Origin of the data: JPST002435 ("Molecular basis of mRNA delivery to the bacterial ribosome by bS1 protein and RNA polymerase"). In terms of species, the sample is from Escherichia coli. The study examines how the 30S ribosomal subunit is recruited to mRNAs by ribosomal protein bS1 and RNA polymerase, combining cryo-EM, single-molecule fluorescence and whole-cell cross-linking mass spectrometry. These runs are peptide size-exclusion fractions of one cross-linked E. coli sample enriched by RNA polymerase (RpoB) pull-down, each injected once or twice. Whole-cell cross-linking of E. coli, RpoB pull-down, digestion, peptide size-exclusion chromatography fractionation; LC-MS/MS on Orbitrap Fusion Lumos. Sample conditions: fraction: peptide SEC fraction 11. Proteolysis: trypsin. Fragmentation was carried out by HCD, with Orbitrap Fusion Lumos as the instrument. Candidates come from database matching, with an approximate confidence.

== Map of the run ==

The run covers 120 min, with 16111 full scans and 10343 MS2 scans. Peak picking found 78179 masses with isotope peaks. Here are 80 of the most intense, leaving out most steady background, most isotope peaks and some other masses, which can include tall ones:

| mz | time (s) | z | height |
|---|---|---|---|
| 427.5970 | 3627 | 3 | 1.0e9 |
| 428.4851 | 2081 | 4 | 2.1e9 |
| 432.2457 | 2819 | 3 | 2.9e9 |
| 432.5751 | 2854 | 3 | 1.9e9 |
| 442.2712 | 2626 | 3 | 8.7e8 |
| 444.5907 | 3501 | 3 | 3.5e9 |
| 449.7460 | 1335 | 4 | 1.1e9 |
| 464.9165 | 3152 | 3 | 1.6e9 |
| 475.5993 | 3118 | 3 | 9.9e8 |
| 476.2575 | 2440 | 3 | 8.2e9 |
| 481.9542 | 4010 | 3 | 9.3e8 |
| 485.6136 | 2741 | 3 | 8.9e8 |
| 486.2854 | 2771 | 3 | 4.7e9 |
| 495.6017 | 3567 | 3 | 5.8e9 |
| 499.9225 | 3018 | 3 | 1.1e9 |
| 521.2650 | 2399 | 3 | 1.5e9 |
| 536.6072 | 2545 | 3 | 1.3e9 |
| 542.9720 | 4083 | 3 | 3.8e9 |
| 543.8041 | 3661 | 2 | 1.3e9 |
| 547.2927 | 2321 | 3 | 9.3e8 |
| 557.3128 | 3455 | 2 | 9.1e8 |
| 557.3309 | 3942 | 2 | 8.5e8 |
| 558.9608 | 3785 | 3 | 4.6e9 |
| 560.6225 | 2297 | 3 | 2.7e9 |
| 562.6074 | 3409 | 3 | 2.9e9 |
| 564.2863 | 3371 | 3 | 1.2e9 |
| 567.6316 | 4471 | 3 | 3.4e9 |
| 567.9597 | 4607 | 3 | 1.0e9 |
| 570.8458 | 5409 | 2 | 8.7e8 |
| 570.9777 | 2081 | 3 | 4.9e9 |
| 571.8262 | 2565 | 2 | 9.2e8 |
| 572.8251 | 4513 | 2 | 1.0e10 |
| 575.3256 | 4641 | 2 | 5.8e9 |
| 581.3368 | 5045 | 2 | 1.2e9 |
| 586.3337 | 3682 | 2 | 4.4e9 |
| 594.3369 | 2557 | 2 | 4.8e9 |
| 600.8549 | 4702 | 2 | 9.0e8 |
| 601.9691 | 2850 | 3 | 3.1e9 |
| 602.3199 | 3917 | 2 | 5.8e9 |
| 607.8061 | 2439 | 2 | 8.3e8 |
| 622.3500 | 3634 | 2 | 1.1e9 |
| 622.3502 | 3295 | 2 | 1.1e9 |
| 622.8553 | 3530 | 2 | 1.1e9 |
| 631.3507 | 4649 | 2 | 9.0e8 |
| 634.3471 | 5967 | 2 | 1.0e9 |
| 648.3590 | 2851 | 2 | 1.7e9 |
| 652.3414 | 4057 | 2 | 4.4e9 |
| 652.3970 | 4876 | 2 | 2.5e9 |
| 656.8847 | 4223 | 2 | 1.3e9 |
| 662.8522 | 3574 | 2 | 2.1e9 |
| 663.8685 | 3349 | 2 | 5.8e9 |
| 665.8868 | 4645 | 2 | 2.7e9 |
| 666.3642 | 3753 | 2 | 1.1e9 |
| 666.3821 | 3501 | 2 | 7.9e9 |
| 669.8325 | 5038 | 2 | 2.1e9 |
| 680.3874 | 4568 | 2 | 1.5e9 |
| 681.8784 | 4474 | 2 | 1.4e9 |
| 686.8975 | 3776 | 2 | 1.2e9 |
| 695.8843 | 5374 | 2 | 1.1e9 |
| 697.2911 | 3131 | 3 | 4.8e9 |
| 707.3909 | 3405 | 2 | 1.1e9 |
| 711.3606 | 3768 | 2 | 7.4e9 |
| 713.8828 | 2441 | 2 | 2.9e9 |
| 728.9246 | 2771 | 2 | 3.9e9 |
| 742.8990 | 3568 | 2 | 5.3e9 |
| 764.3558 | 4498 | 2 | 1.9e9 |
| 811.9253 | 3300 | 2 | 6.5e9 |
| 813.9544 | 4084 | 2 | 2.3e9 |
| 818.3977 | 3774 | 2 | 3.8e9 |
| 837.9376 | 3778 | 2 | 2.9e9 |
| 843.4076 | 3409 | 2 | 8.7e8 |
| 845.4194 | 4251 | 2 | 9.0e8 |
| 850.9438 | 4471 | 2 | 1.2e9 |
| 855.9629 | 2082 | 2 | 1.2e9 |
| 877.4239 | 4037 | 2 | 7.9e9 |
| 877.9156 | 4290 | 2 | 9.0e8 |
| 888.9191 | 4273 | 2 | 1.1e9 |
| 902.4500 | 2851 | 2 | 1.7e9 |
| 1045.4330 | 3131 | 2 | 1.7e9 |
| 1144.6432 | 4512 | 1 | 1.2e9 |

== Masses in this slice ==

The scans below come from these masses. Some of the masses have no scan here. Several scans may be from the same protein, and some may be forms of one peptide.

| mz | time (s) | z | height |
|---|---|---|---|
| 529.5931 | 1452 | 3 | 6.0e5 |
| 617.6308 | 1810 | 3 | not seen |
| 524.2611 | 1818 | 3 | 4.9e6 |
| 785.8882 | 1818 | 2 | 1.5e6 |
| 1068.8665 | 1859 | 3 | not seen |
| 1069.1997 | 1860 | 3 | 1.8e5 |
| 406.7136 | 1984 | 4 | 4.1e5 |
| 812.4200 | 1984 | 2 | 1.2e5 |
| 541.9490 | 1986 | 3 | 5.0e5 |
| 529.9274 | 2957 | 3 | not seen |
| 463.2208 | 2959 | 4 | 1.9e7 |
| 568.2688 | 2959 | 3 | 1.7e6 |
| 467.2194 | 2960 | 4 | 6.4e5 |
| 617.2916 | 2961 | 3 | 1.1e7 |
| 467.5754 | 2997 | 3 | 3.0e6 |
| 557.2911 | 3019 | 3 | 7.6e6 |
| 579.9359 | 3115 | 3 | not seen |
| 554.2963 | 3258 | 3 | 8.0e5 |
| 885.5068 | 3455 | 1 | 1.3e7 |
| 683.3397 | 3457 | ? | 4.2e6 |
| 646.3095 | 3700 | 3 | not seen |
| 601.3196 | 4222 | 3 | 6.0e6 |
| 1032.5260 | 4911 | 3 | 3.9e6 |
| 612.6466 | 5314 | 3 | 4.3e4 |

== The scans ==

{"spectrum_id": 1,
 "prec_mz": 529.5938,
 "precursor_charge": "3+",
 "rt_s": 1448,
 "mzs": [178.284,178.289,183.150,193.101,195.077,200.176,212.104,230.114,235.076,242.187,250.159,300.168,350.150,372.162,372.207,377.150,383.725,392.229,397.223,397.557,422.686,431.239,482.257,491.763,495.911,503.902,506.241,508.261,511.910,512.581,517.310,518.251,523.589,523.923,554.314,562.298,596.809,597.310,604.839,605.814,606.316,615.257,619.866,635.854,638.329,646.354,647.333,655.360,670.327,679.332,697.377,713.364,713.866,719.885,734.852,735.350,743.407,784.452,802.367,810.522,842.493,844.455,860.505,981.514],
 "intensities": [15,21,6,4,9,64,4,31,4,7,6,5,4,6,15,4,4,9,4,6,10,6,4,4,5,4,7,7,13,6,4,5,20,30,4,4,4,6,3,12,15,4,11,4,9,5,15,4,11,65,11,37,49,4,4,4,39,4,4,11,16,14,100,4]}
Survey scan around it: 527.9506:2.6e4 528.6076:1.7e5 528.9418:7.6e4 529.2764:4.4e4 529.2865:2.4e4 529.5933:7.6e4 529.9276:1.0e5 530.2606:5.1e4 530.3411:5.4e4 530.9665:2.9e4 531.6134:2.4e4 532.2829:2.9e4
Peak labels: y4 = 517.310; y5 +E = 646.354; y6 +P = 743.407; y6 2+ = 372.207; y7 +T = 844.455; y8 +H = 981.514; y10 2+ +AA = 562.298; y11 2+ +S = 605.814; y12 2+ +M(ox) = 679.332; y13 3+ +Q = 495.911; b2 +TQ = 230.114; b3 +M(ox) = 377.150; b7 2+ = 372.162; b8 2+ +T = 422.686; y8-H2O 2+ = 482.257; y11-H2O 2+ = 596.809; y12-CH4SO 2+ = 647.333; y12-H2O 2+ = 670.327; y13-NH3 2+ = 734.852; b2-H2O = 212.104; precursor-CH4SO 3+ = 508.261; precursor-H2O 3+ = 523.589; precursor-H2O 3+ isotope = 523.923; y11 2+ isotope = 606.316; y13-NH3 2+ isotope = 735.350
First choice: TQM(ox)SAAHTPEQITR, 0.99
Protein: 2-amino-3-ketobutyrate coenzyme A ligase (kbl, P0AB78)

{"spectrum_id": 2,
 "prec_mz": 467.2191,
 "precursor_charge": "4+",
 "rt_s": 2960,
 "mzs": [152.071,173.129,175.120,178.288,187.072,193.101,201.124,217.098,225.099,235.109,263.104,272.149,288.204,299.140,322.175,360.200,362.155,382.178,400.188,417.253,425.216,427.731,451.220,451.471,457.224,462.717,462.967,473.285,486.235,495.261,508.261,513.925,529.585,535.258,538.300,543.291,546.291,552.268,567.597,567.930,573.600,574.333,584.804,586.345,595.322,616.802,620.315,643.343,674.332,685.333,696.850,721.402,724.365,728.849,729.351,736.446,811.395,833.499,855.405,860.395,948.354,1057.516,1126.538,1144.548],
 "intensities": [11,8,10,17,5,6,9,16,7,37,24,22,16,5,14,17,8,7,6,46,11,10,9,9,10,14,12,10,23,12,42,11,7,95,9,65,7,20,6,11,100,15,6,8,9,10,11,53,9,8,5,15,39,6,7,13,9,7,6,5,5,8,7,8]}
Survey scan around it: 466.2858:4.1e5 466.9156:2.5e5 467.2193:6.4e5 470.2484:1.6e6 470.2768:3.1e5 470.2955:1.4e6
Peak labels: y1 +R = 175.120; y2 +I = 288.204; y4 +EE = 546.291; y5 +P = 643.343; y5 2+ = 322.175; y8 2+ +AM(ox)K = 495.261; y10 2+ +NE = 616.802; y11 2+ +H = 685.333; y11 3+ = 457.224; y12 2+ +S = 728.849; y12 3+ = 486.235; y13 3+ +F = 535.258; y14 3+ +D = 573.600; b2 +FD = 263.104; y10-CH4SO 2+ = 584.804; y12-CH4SO 2+ = 696.850; a2 = 235.109; a3 = 382.178; precursor-CH4SO 4+ = 451.220; precursor-H2O 4+ = 462.717; precursor-NH3 4+ = 462.967; SH internal = 225.099; precursor-CH4SO 4+ isotope = 451.471; y12 2+ isotope = 729.351
First choice: FDFSHNEAM(ox)KPEEIR, 0.99
Protein: Alanine--tRNA ligase (alaS, P00957)

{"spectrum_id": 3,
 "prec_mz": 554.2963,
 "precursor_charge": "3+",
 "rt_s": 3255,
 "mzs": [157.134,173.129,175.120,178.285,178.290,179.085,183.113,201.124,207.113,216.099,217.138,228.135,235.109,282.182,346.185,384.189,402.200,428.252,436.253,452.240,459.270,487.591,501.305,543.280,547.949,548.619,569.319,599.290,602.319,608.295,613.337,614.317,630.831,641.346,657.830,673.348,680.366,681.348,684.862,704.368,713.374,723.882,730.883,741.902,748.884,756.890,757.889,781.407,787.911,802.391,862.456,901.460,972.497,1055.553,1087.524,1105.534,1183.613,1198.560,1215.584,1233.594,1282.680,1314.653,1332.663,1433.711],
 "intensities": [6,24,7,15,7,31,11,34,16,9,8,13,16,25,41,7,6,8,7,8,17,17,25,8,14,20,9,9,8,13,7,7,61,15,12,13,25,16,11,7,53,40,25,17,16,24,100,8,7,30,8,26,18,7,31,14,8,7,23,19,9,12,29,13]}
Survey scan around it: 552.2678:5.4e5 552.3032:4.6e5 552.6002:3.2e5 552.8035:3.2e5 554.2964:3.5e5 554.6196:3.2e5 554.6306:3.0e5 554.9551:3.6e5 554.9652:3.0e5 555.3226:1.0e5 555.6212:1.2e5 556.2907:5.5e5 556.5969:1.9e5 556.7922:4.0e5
Peak labels: nothing assigned
First choice: unassigned

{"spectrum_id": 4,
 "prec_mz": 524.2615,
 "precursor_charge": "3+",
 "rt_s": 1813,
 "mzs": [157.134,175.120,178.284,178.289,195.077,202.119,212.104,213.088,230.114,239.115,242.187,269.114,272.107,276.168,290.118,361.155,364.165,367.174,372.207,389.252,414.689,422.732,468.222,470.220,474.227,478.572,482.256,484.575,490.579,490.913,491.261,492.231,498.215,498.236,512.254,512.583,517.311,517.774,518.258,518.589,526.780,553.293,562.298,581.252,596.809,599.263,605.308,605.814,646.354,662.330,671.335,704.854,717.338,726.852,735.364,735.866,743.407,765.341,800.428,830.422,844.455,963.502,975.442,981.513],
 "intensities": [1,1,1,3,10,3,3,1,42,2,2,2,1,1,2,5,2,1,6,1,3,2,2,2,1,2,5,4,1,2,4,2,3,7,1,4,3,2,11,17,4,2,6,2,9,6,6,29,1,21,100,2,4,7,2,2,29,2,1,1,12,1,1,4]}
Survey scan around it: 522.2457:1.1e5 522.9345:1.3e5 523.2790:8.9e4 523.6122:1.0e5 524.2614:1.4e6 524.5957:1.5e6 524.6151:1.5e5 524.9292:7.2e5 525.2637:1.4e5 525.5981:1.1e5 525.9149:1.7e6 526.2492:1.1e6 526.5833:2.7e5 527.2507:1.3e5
Against scan 1, this peptide measures about 16.00 Da lighter. Recurring here: scan 1's y4, y5, y6, y6 2+, y7, y8, y10 2+ and y11 2+. Moved by the same mass, divided by the ion's charge: scan 1's b3 to 361.155, b7 2+ to 364.165, b8 2+ to 414.689, y12 2+ to 671.335, y13 3+ to 490.579.
Peak labels: y1 +R = 175.120; y2 +T = 276.168; y3 +I = 389.252; y4 +Q = 517.311; y5 +E = 646.354; y6 +P = 743.407; y6 2+ = 372.207; y7 +T = 844.455; y7 2+ = 422.732; y8 +H = 981.513; y8 2+ = 491.261; y9 2+ +A = 526.780; y10 2+ +A = 562.298; y11 2+ +S = 605.814; y12 2+ +M = 671.335; y13 2+ +Q = 735.364; y13 3+ = 490.579; b2 +TQ = 230.114; b3 +M = 361.155; b7 2+ = 364.165; b8 2+ +T = 414.689; y8-H2O = 963.502; y8-H2O 2+ = 482.256; y9-H2O 2+ = 517.774; y10-H2O 2+ = 553.293; y11-H2O 2+ = 596.809; y12-H2O 2+ = 662.330; y13-NH3 2+ = 726.852; b2-H2O = 212.104; b2-NH3 = 213.088; a2 = 202.119; precursor-H2O 3+ = 518.258; precursor-NH3 3+ = 518.589; HT internal = 239.115; MSA-H2O internal = 272.107; MSA internal = 290.118; SAAH internal = 367.174; y13 3+ isotope = 490.913; y13 2+ isotope = 735.866
First choice: TQMSAAHTPEQITR, 0.99
Protein: 2-amino-3-ketobutyrate coenzyme A ligase (kbl, P0AB78)

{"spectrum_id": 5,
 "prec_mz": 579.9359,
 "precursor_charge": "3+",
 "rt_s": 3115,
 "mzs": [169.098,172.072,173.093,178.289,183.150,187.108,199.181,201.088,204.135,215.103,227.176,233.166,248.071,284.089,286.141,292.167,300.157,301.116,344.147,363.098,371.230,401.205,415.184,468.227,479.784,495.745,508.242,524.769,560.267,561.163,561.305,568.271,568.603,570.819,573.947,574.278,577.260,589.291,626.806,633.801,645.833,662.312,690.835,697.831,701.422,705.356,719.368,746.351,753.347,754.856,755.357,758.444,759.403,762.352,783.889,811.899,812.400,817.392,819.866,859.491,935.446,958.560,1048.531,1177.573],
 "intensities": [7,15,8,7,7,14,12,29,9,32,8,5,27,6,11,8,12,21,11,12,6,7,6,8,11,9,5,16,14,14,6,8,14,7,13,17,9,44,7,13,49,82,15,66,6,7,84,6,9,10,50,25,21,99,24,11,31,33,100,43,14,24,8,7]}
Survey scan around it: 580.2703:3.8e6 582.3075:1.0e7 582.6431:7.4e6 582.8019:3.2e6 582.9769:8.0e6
Peak labels: y8 2+ = 495.745; y9 2+ +E = 560.267; y10 2+ +F = 633.801; y11 2+ +G = 662.312; y12 2+ +A = 697.831; y13 2+ +E = 762.352; y14 2+ +D = 819.866; b2 +VD = 215.103; b3 +E = 344.147; b4 +A = 415.184; y13-H2O 2+ = 753.347; a2 = 187.108
First choice: VDEAGFEAAMEEQRR, 0.99
Protein: Alanine--tRNA ligase (alaS, P00957)
Probable second peptide in the scan: NGEFIEITEKDTEGR, 3+, precursor 579.95. Ions: b2 = 172.072; b3 = 301.116; y5 = 577.260; y6 = 705.356; y8 = 935.446; y9 = 1048.531; y10 = 1177.573

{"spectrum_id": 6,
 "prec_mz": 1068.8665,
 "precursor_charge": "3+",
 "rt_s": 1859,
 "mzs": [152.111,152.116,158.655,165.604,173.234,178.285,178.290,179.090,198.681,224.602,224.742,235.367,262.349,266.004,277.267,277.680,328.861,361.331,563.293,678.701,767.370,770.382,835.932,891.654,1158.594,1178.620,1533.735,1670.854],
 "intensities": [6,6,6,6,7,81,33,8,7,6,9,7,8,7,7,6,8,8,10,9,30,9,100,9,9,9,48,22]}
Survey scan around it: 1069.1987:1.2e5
Peak labels: nothing assigned
First choice: no reliable match

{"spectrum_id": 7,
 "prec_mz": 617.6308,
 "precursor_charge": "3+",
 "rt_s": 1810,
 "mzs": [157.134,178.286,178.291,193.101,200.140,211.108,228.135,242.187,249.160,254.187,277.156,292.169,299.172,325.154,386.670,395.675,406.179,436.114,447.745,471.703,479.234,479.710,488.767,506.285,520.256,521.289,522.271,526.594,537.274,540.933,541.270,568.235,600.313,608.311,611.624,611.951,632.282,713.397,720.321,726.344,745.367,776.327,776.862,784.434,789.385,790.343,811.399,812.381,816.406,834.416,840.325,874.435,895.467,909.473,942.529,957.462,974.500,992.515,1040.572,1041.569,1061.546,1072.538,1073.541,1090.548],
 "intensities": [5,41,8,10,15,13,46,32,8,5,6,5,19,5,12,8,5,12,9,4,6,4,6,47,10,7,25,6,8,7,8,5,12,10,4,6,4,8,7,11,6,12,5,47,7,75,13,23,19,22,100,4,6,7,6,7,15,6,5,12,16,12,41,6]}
Peak labels: nothing assigned
First choice: no confident match

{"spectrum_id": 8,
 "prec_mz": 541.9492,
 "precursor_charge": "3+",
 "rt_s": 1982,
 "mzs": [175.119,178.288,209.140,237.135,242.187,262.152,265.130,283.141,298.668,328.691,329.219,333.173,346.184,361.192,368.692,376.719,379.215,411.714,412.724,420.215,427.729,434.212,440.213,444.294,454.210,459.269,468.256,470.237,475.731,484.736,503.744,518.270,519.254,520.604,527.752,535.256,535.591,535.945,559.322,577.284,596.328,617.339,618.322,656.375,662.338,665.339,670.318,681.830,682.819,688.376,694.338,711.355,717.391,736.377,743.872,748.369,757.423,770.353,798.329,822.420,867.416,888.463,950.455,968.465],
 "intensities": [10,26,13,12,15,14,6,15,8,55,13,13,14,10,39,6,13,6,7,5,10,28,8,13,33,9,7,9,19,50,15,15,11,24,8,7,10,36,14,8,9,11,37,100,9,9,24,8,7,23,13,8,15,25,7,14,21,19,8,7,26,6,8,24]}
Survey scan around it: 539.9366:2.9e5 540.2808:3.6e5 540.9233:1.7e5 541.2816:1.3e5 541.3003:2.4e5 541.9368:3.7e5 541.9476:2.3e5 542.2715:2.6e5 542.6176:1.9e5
Peak labels: y1 +R = 175.119; y4 +AVV = 444.294; y5 +D = 559.322; y6 +P = 656.375; y6 2+ = 328.691; y7 +T = 757.423; y7 2+ = 379.215; y8 +M = 888.463; b5 = 665.339; b5 2+ = 333.173; b6 +A = 736.377; b6 2+ = 368.692; b7 +M = 867.416; b7 2+ = 434.212; b8 +T = 968.465; b8 2+ = 484.736; b8-H2O = 950.455; b8-H2O 2+ = 475.731; precursor-H2O 3+ = 535.945
First choice: LRHEEAMTPDAVVR, 0.99
Protein: Glucarate dehydratase (gudD, P0AES3)
Probable second peptide in the scan: HVM(ox)SIADHVVQESR, 3+, precursor 541.94. Ions: b2 = 237.135; y2 = 262.152; y4 = 519.254; y5 = 618.322; y6 = 717.391; b7 = 770.353

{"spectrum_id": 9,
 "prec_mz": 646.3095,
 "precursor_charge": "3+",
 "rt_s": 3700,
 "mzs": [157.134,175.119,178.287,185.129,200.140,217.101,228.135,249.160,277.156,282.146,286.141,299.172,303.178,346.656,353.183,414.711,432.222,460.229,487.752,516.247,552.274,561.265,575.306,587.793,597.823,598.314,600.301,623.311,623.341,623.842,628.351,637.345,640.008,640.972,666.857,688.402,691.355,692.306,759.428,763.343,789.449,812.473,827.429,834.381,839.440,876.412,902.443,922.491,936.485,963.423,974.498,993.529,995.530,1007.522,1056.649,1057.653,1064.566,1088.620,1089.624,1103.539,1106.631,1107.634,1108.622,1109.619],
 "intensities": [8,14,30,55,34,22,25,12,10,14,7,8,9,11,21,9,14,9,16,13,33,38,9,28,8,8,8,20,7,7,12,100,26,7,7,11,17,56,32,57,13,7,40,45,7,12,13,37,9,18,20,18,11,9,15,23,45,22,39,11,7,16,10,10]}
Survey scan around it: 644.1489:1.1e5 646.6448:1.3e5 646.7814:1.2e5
Peak labels: y1 +R = 175.119; y2 +Q = 303.178; y3 +E = 432.222; y4 +E = 561.265; y5 +M = 692.306; y5 2+ = 346.656; y6 +A = 763.343; y7 +A = 834.381; y8 +E = 963.423; b2 +NI = 228.135; b8 = 827.429; b9 +F = 974.498; b9 2+ = 487.752; b10 +E = 1103.539; b10 2+ = 552.274; b11 2+ +A = 587.793; b12 2+ +A = 623.311; b5-NH3 2+ = 277.156; a2 = 200.140
First choice: NIKVDEAGFEAAMEEQR, 0.99
Protein: Alanine--tRNA ligase (alaS, P00957)

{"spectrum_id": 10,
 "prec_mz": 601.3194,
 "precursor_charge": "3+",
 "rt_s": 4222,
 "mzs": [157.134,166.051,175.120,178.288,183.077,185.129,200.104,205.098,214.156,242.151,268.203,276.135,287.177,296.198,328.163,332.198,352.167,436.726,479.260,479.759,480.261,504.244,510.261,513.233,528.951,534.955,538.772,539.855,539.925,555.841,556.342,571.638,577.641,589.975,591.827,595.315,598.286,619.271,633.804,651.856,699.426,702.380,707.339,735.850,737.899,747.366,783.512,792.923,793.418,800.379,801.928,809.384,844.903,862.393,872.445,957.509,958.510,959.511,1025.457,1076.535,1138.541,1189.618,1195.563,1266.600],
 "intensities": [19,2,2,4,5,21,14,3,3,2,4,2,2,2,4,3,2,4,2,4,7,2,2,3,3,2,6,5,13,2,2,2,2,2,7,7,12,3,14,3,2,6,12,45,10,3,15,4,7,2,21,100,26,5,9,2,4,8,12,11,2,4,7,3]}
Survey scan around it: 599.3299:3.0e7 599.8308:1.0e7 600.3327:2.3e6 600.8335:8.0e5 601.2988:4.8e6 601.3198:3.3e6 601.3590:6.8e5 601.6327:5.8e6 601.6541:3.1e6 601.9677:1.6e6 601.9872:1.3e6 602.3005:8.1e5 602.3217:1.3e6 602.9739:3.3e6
Peak labels: y7 = 872.445; y7 2+ = 436.726; y8 2+ +F = 510.261; y9 +G = 1076.535; y9 2+ = 538.772; y10 +L = 1189.618; y10 2+ = 595.315; y11 2+ +L = 651.856; y12 2+ +T = 702.380; y13 2+ +A = 737.899; y14 2+ +Q = 801.928; y14 3+ = 534.955; y15 3+ +Q = 577.641; b2 +AQ = 200.104; b3 +Q = 328.163; y14-H2O 2+ = 792.923; y14-NH3 2+ = 793.418; b2-NH3 = 183.077
First choice: AQQATLLGFPHYAAWK, 0.99
Protein: Dipeptidyl carboxypeptidase (dcp, P24171)
Probable second peptide in the scan: LAFGFAGIYDKDEAER, 3+, precursor 601.30. Ions: y1 = 175.120; b2 = 185.129; b3 = 332.198; y4 = 504.244; y5 = 619.271; y6 = 747.366; y7 = 862.393; y8 = 1025.457; y9 = 1138.541; y10 = 1195.563; y11 = 1266.600

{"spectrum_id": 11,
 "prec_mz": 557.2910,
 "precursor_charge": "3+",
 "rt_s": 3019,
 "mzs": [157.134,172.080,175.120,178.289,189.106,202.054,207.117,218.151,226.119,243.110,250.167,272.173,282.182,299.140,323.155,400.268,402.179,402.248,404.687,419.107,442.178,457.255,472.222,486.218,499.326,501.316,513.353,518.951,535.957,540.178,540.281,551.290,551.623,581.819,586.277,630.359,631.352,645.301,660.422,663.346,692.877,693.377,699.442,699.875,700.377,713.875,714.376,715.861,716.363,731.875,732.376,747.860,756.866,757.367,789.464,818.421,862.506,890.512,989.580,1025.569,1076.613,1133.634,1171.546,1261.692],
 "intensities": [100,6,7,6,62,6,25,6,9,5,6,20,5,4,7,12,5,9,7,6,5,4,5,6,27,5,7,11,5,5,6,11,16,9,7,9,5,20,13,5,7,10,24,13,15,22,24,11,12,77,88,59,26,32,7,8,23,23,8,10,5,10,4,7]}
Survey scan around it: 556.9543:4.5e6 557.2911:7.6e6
Peak labels: y2 +AK = 218.151; y5 +PLA = 499.326; y5 2+ = 250.167; y7 +SL = 699.442; y8 +Y = 862.506; y9 +Y = 1025.569; y10 2+ +H = 581.819; y11 2+ +Y = 663.346; y12 2+ +T = 713.875; y13 3+ +K = 518.951; b5 = 645.301; b5 2+ = 323.155; b6 2+ +Y = 404.687; b7 2+ +Y = 486.218; b9 +SL = 1171.546; b9 2+ = 586.277; b2-H2O = 226.119; precursor-H2O 3+ = 551.290; precursor-NH3 3+ = 551.623; PLA internal = 282.182; TYH internal = 402.179; y12 2+ isotope = 714.376
First choice: DKTYHYYSLPLAAK, 0.99
Protein: Aconitate hydratase A (acnA, P25516)
Probable second peptide in the scan: EM(ox)AHQQIGMEVLNR, 3+, precursor 557.94. Ions: y1 = 175.120; y3 = 402.248; y4 = 501.316; y5 = 630.359; y7 = 818.421

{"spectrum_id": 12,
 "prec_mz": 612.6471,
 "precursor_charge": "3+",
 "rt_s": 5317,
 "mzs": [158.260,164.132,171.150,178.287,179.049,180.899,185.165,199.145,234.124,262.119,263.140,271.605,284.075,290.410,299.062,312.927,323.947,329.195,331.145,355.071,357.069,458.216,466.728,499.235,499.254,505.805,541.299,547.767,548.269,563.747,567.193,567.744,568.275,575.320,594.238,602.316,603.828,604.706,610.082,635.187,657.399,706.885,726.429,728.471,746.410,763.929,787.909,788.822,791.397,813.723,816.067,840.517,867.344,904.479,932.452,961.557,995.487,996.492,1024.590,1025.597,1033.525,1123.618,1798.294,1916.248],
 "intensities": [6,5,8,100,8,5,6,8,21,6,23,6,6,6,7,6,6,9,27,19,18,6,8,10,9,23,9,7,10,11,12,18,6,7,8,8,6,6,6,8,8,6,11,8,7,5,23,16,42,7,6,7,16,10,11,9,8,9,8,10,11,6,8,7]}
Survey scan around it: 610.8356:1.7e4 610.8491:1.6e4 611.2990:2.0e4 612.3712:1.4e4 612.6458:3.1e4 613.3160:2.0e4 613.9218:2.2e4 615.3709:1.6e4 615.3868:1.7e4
Peak labels: y4 = 575.320; y6 +TD = 791.397; y7 +I = 904.479; y8 +E = 1033.525; y13 2+ = 787.909; b2 +NF = 262.119; b8 = 932.452; b8 2+ = 466.728; b8-NH3 2+ = 458.216; a2 = 234.124
First choice: NFDKGLQEITDWIEK, 0.90
Protein: Esterase FrsA (frsA, P04335)

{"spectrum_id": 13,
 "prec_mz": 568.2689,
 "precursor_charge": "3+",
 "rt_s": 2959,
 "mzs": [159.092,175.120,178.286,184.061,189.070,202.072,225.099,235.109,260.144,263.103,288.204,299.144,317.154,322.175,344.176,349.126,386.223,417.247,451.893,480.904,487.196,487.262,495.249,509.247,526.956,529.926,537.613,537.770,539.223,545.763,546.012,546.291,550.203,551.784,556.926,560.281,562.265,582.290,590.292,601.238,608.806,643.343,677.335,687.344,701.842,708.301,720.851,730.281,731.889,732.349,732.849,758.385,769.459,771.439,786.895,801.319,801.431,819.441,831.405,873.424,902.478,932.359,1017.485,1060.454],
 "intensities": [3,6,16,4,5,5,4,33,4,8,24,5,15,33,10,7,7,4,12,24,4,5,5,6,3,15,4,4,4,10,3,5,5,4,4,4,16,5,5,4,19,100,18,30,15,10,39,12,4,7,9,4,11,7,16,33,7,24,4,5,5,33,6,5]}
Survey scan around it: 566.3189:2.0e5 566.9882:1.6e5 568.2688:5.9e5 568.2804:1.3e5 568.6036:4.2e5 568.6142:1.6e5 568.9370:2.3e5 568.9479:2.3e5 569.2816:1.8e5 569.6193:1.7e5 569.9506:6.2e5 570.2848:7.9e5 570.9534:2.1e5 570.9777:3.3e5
Compared with scan 2, this peptide measures about 163.06 Da lighter. The two peak together, so the shorter may have broken off the longer in the ion source. Shared peaks include scan 2's y1, y2, y4, y5 and y5 2+. Moved by the same mass, divided by the ion's charge: that scan's y13 3+ to 480.904 (y12 3+ here).
Peak labels: y1 +R = 175.120; y2 +I = 288.204; y3 +E = 417.247; y4 +E = 546.291; y5 +P = 643.343; y5 2+ = 322.175; y6 +K = 771.439; y6 2+ = 386.223; y7 +M = 902.478; y8 2+ +A = 487.262; y9 2+ +E = 551.784; y10 2+ +N = 608.806; y11 2+ +H = 677.335; y11 3+ = 451.893; y12 2+ +S = 720.851; y12 3+ = 480.904; y13 3+ +F = 529.926; b2 +DF = 263.103; b4 +SH = 487.196; b5 +N = 601.238; b6 +E = 730.281; b7 +A = 801.319; b8 +M = 932.359; b9 +K = 1060.454; b12 2+ +PEE = 708.301; a2 = 235.109; precursor-H2O 3+ = 562.265; SH internal = 225.099; MK internal = 260.144
First choice: DFSHNEAMKPEEIR, 0.99
Protein: Alanine--tRNA ligase (alaS, P00957)

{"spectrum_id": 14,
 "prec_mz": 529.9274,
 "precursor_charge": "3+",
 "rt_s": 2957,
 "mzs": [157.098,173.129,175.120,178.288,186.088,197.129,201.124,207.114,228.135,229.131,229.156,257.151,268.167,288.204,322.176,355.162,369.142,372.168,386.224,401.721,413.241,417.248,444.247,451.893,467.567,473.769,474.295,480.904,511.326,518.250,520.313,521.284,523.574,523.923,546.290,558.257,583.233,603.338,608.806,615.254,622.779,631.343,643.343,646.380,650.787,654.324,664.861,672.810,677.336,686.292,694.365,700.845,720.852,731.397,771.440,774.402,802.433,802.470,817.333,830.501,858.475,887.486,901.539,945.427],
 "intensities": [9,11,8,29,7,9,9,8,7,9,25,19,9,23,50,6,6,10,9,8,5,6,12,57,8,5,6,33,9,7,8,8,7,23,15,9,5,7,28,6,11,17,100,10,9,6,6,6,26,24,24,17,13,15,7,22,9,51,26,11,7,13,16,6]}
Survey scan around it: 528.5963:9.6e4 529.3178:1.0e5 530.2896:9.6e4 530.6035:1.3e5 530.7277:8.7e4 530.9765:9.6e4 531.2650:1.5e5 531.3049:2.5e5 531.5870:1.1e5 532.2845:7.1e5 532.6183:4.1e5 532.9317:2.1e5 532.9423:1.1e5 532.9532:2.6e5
Against scan 13, this peptide measures about 115.02 Da lighter. Recurring here: that scan's y5 2+, y6, y6 2+, y10 2+, y11 2+, y11 3+, y12 2+ and y12 3+. Moved by the same mass: that scan's b4 to 372.168 (b3 here), b6 to 615.254 (b5 here), b7 to 686.292 (b6 here), b8 to 817.333 (b7 here), b9 to 945.427 (b8 here).
Peak labels: y1 +R = 175.120; y2 +I = 288.204; y3 +E = 417.248; y4 +E = 546.290; y5 +P = 643.343; y5 2+ = 322.176; y6 +K = 771.440; y6 2+ = 386.224; y10 2+ = 608.806; y11 2+ +H = 677.336; y11 3+ = 451.893; y12 2+ +S = 720.852; y12 3+ = 480.904; b3 +FSH = 372.168; b5 +NE = 615.254; b6 +A = 686.292; b7 +M = 817.333; b8 +K = 945.427; b11 2+ +PEE = 650.787; a2 = 207.114; precursor-H2O 3+ = 523.923
First choice: FSHNEAMKPEEIR, 0.99
Protein: Alanine--tRNA ligase (alaS, P00957)

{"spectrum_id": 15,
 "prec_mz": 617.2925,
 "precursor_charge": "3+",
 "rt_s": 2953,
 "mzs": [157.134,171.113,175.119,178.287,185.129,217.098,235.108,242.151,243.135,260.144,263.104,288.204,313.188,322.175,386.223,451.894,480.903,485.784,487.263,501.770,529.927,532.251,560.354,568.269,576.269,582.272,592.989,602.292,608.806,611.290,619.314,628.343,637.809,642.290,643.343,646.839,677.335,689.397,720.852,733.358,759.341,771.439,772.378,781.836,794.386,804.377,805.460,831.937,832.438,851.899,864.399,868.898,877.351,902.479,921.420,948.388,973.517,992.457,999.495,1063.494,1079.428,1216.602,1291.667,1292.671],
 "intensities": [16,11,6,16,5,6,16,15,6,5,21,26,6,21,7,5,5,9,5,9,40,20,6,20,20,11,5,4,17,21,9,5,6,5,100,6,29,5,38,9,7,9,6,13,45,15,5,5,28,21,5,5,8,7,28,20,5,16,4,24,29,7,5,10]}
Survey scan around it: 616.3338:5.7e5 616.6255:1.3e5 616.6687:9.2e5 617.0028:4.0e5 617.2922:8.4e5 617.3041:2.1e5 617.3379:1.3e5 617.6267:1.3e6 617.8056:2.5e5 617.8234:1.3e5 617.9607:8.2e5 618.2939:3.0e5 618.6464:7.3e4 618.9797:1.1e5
Against scan 2, the neutral mass is about 15.99 Da lighter. The peaks in common include scan 2's b2, y1, y2, y5 and y5 2+. Shifted by that mass, divided by the ion's charge: scan 2's y8 2+ to 487.263, y10 2+ to 608.806, y11 2+ to 677.335, y12 2+ to 720.852, y12 3+ to 480.903.
Peak labels: y1 +R = 175.119; y2 +I = 288.204; y5 +PEE = 643.343; y5 2+ = 322.175; y6 +K = 771.439; y6 2+ = 386.223; y7 +M = 902.479; y8 +A = 973.517; y8 2+ = 487.263; y10 +NE = 1216.602; y10 2+ = 608.806; y11 2+ +H = 677.335; y12 2+ +S = 720.852; y12 3+ = 480.903; y13 2+ +F = 794.386; y13 3+ = 529.927; y14 2+ +D = 851.899; y14 3+ = 568.269; b2 +FD = 263.104; b7 = 877.351; b8 +A = 948.388; b9 +M = 1079.428; b13 2+ = 781.836; a2 = 235.108; precursor-H2O 3+ = 611.290; EI internal = 243.135; MK internal = 260.144
First choice: FDFSHNEAMKPEEIR, 0.99
Protein: Alanine--tRNA ligase (alaS, P00957)
Probable second peptide in the scan: ALGWKPQETFESGIRK, 3+, precursor 616.33. Ions: b2 = 185.129; b3 = 242.151; y5 = 560.354; y6 = 689.397; y11 = 1291.667

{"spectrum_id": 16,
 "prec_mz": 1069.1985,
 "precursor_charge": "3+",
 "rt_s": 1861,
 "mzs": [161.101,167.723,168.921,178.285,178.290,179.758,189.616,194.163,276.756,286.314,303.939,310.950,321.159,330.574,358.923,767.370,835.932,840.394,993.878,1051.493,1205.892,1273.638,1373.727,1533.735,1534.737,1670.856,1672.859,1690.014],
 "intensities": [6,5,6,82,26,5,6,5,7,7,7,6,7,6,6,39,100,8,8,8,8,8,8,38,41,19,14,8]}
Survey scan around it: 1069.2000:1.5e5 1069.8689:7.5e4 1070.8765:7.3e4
Peak labels: nothing assigned
First choice: no peptide assigned

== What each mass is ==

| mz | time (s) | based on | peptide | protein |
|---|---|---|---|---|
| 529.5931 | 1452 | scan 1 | TQM(ox)SAAHTPEQITR | kbl |
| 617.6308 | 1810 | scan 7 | no label | - |
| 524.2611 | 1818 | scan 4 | TQMSAAHTPEQITR | kbl |
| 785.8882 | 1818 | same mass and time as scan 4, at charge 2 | TQMSAAHTPEQITR | kbl |
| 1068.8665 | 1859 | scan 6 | no label | - |
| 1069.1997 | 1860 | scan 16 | no label | - |
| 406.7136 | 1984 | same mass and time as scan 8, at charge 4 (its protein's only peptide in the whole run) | LRHEEAMTPDAVVR | gudD (rests on one peptide) |
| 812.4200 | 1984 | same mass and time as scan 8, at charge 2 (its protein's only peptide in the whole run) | LRHEEAMTPDAVVR | gudD (rests on one peptide) |
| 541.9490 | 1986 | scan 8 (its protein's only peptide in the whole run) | LRHEEAMTPDAVVR | gudD (rests on one peptide) |
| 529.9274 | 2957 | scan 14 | FSHNEAMKPEEIR | alaS |
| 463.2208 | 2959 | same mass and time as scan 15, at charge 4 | FDFSHNEAMKPEEIR | alaS |
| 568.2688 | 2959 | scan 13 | DFSHNEAMKPEEIR | alaS |
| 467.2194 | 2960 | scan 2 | FDFSHNEAM(ox)KPEEIR | alaS |
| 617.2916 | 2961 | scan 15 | FDFSHNEAMKPEEIR | alaS |
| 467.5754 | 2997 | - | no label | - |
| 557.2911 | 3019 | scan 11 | DKTYHYYSLPLAAK | acnA |
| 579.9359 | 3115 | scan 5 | VDEAGFEAAMEEQRR | alaS |
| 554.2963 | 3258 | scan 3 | no label | - |
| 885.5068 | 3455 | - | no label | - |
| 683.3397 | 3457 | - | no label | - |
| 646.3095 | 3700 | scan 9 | NIKVDEAGFEAAMEEQR | alaS |
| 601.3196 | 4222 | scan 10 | AQQATLLGFPHYAAWK | dcp |
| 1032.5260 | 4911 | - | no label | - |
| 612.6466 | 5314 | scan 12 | NFDKGLQEITDWIEK | frsA |

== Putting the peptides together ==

- Scans 2, 5, 9, 13, 14 and 15: 5 peptides of Alanine--tRNA ligase (alaS, P00957). These scans cover residues 417-434 and 596-610 of its 876 residues.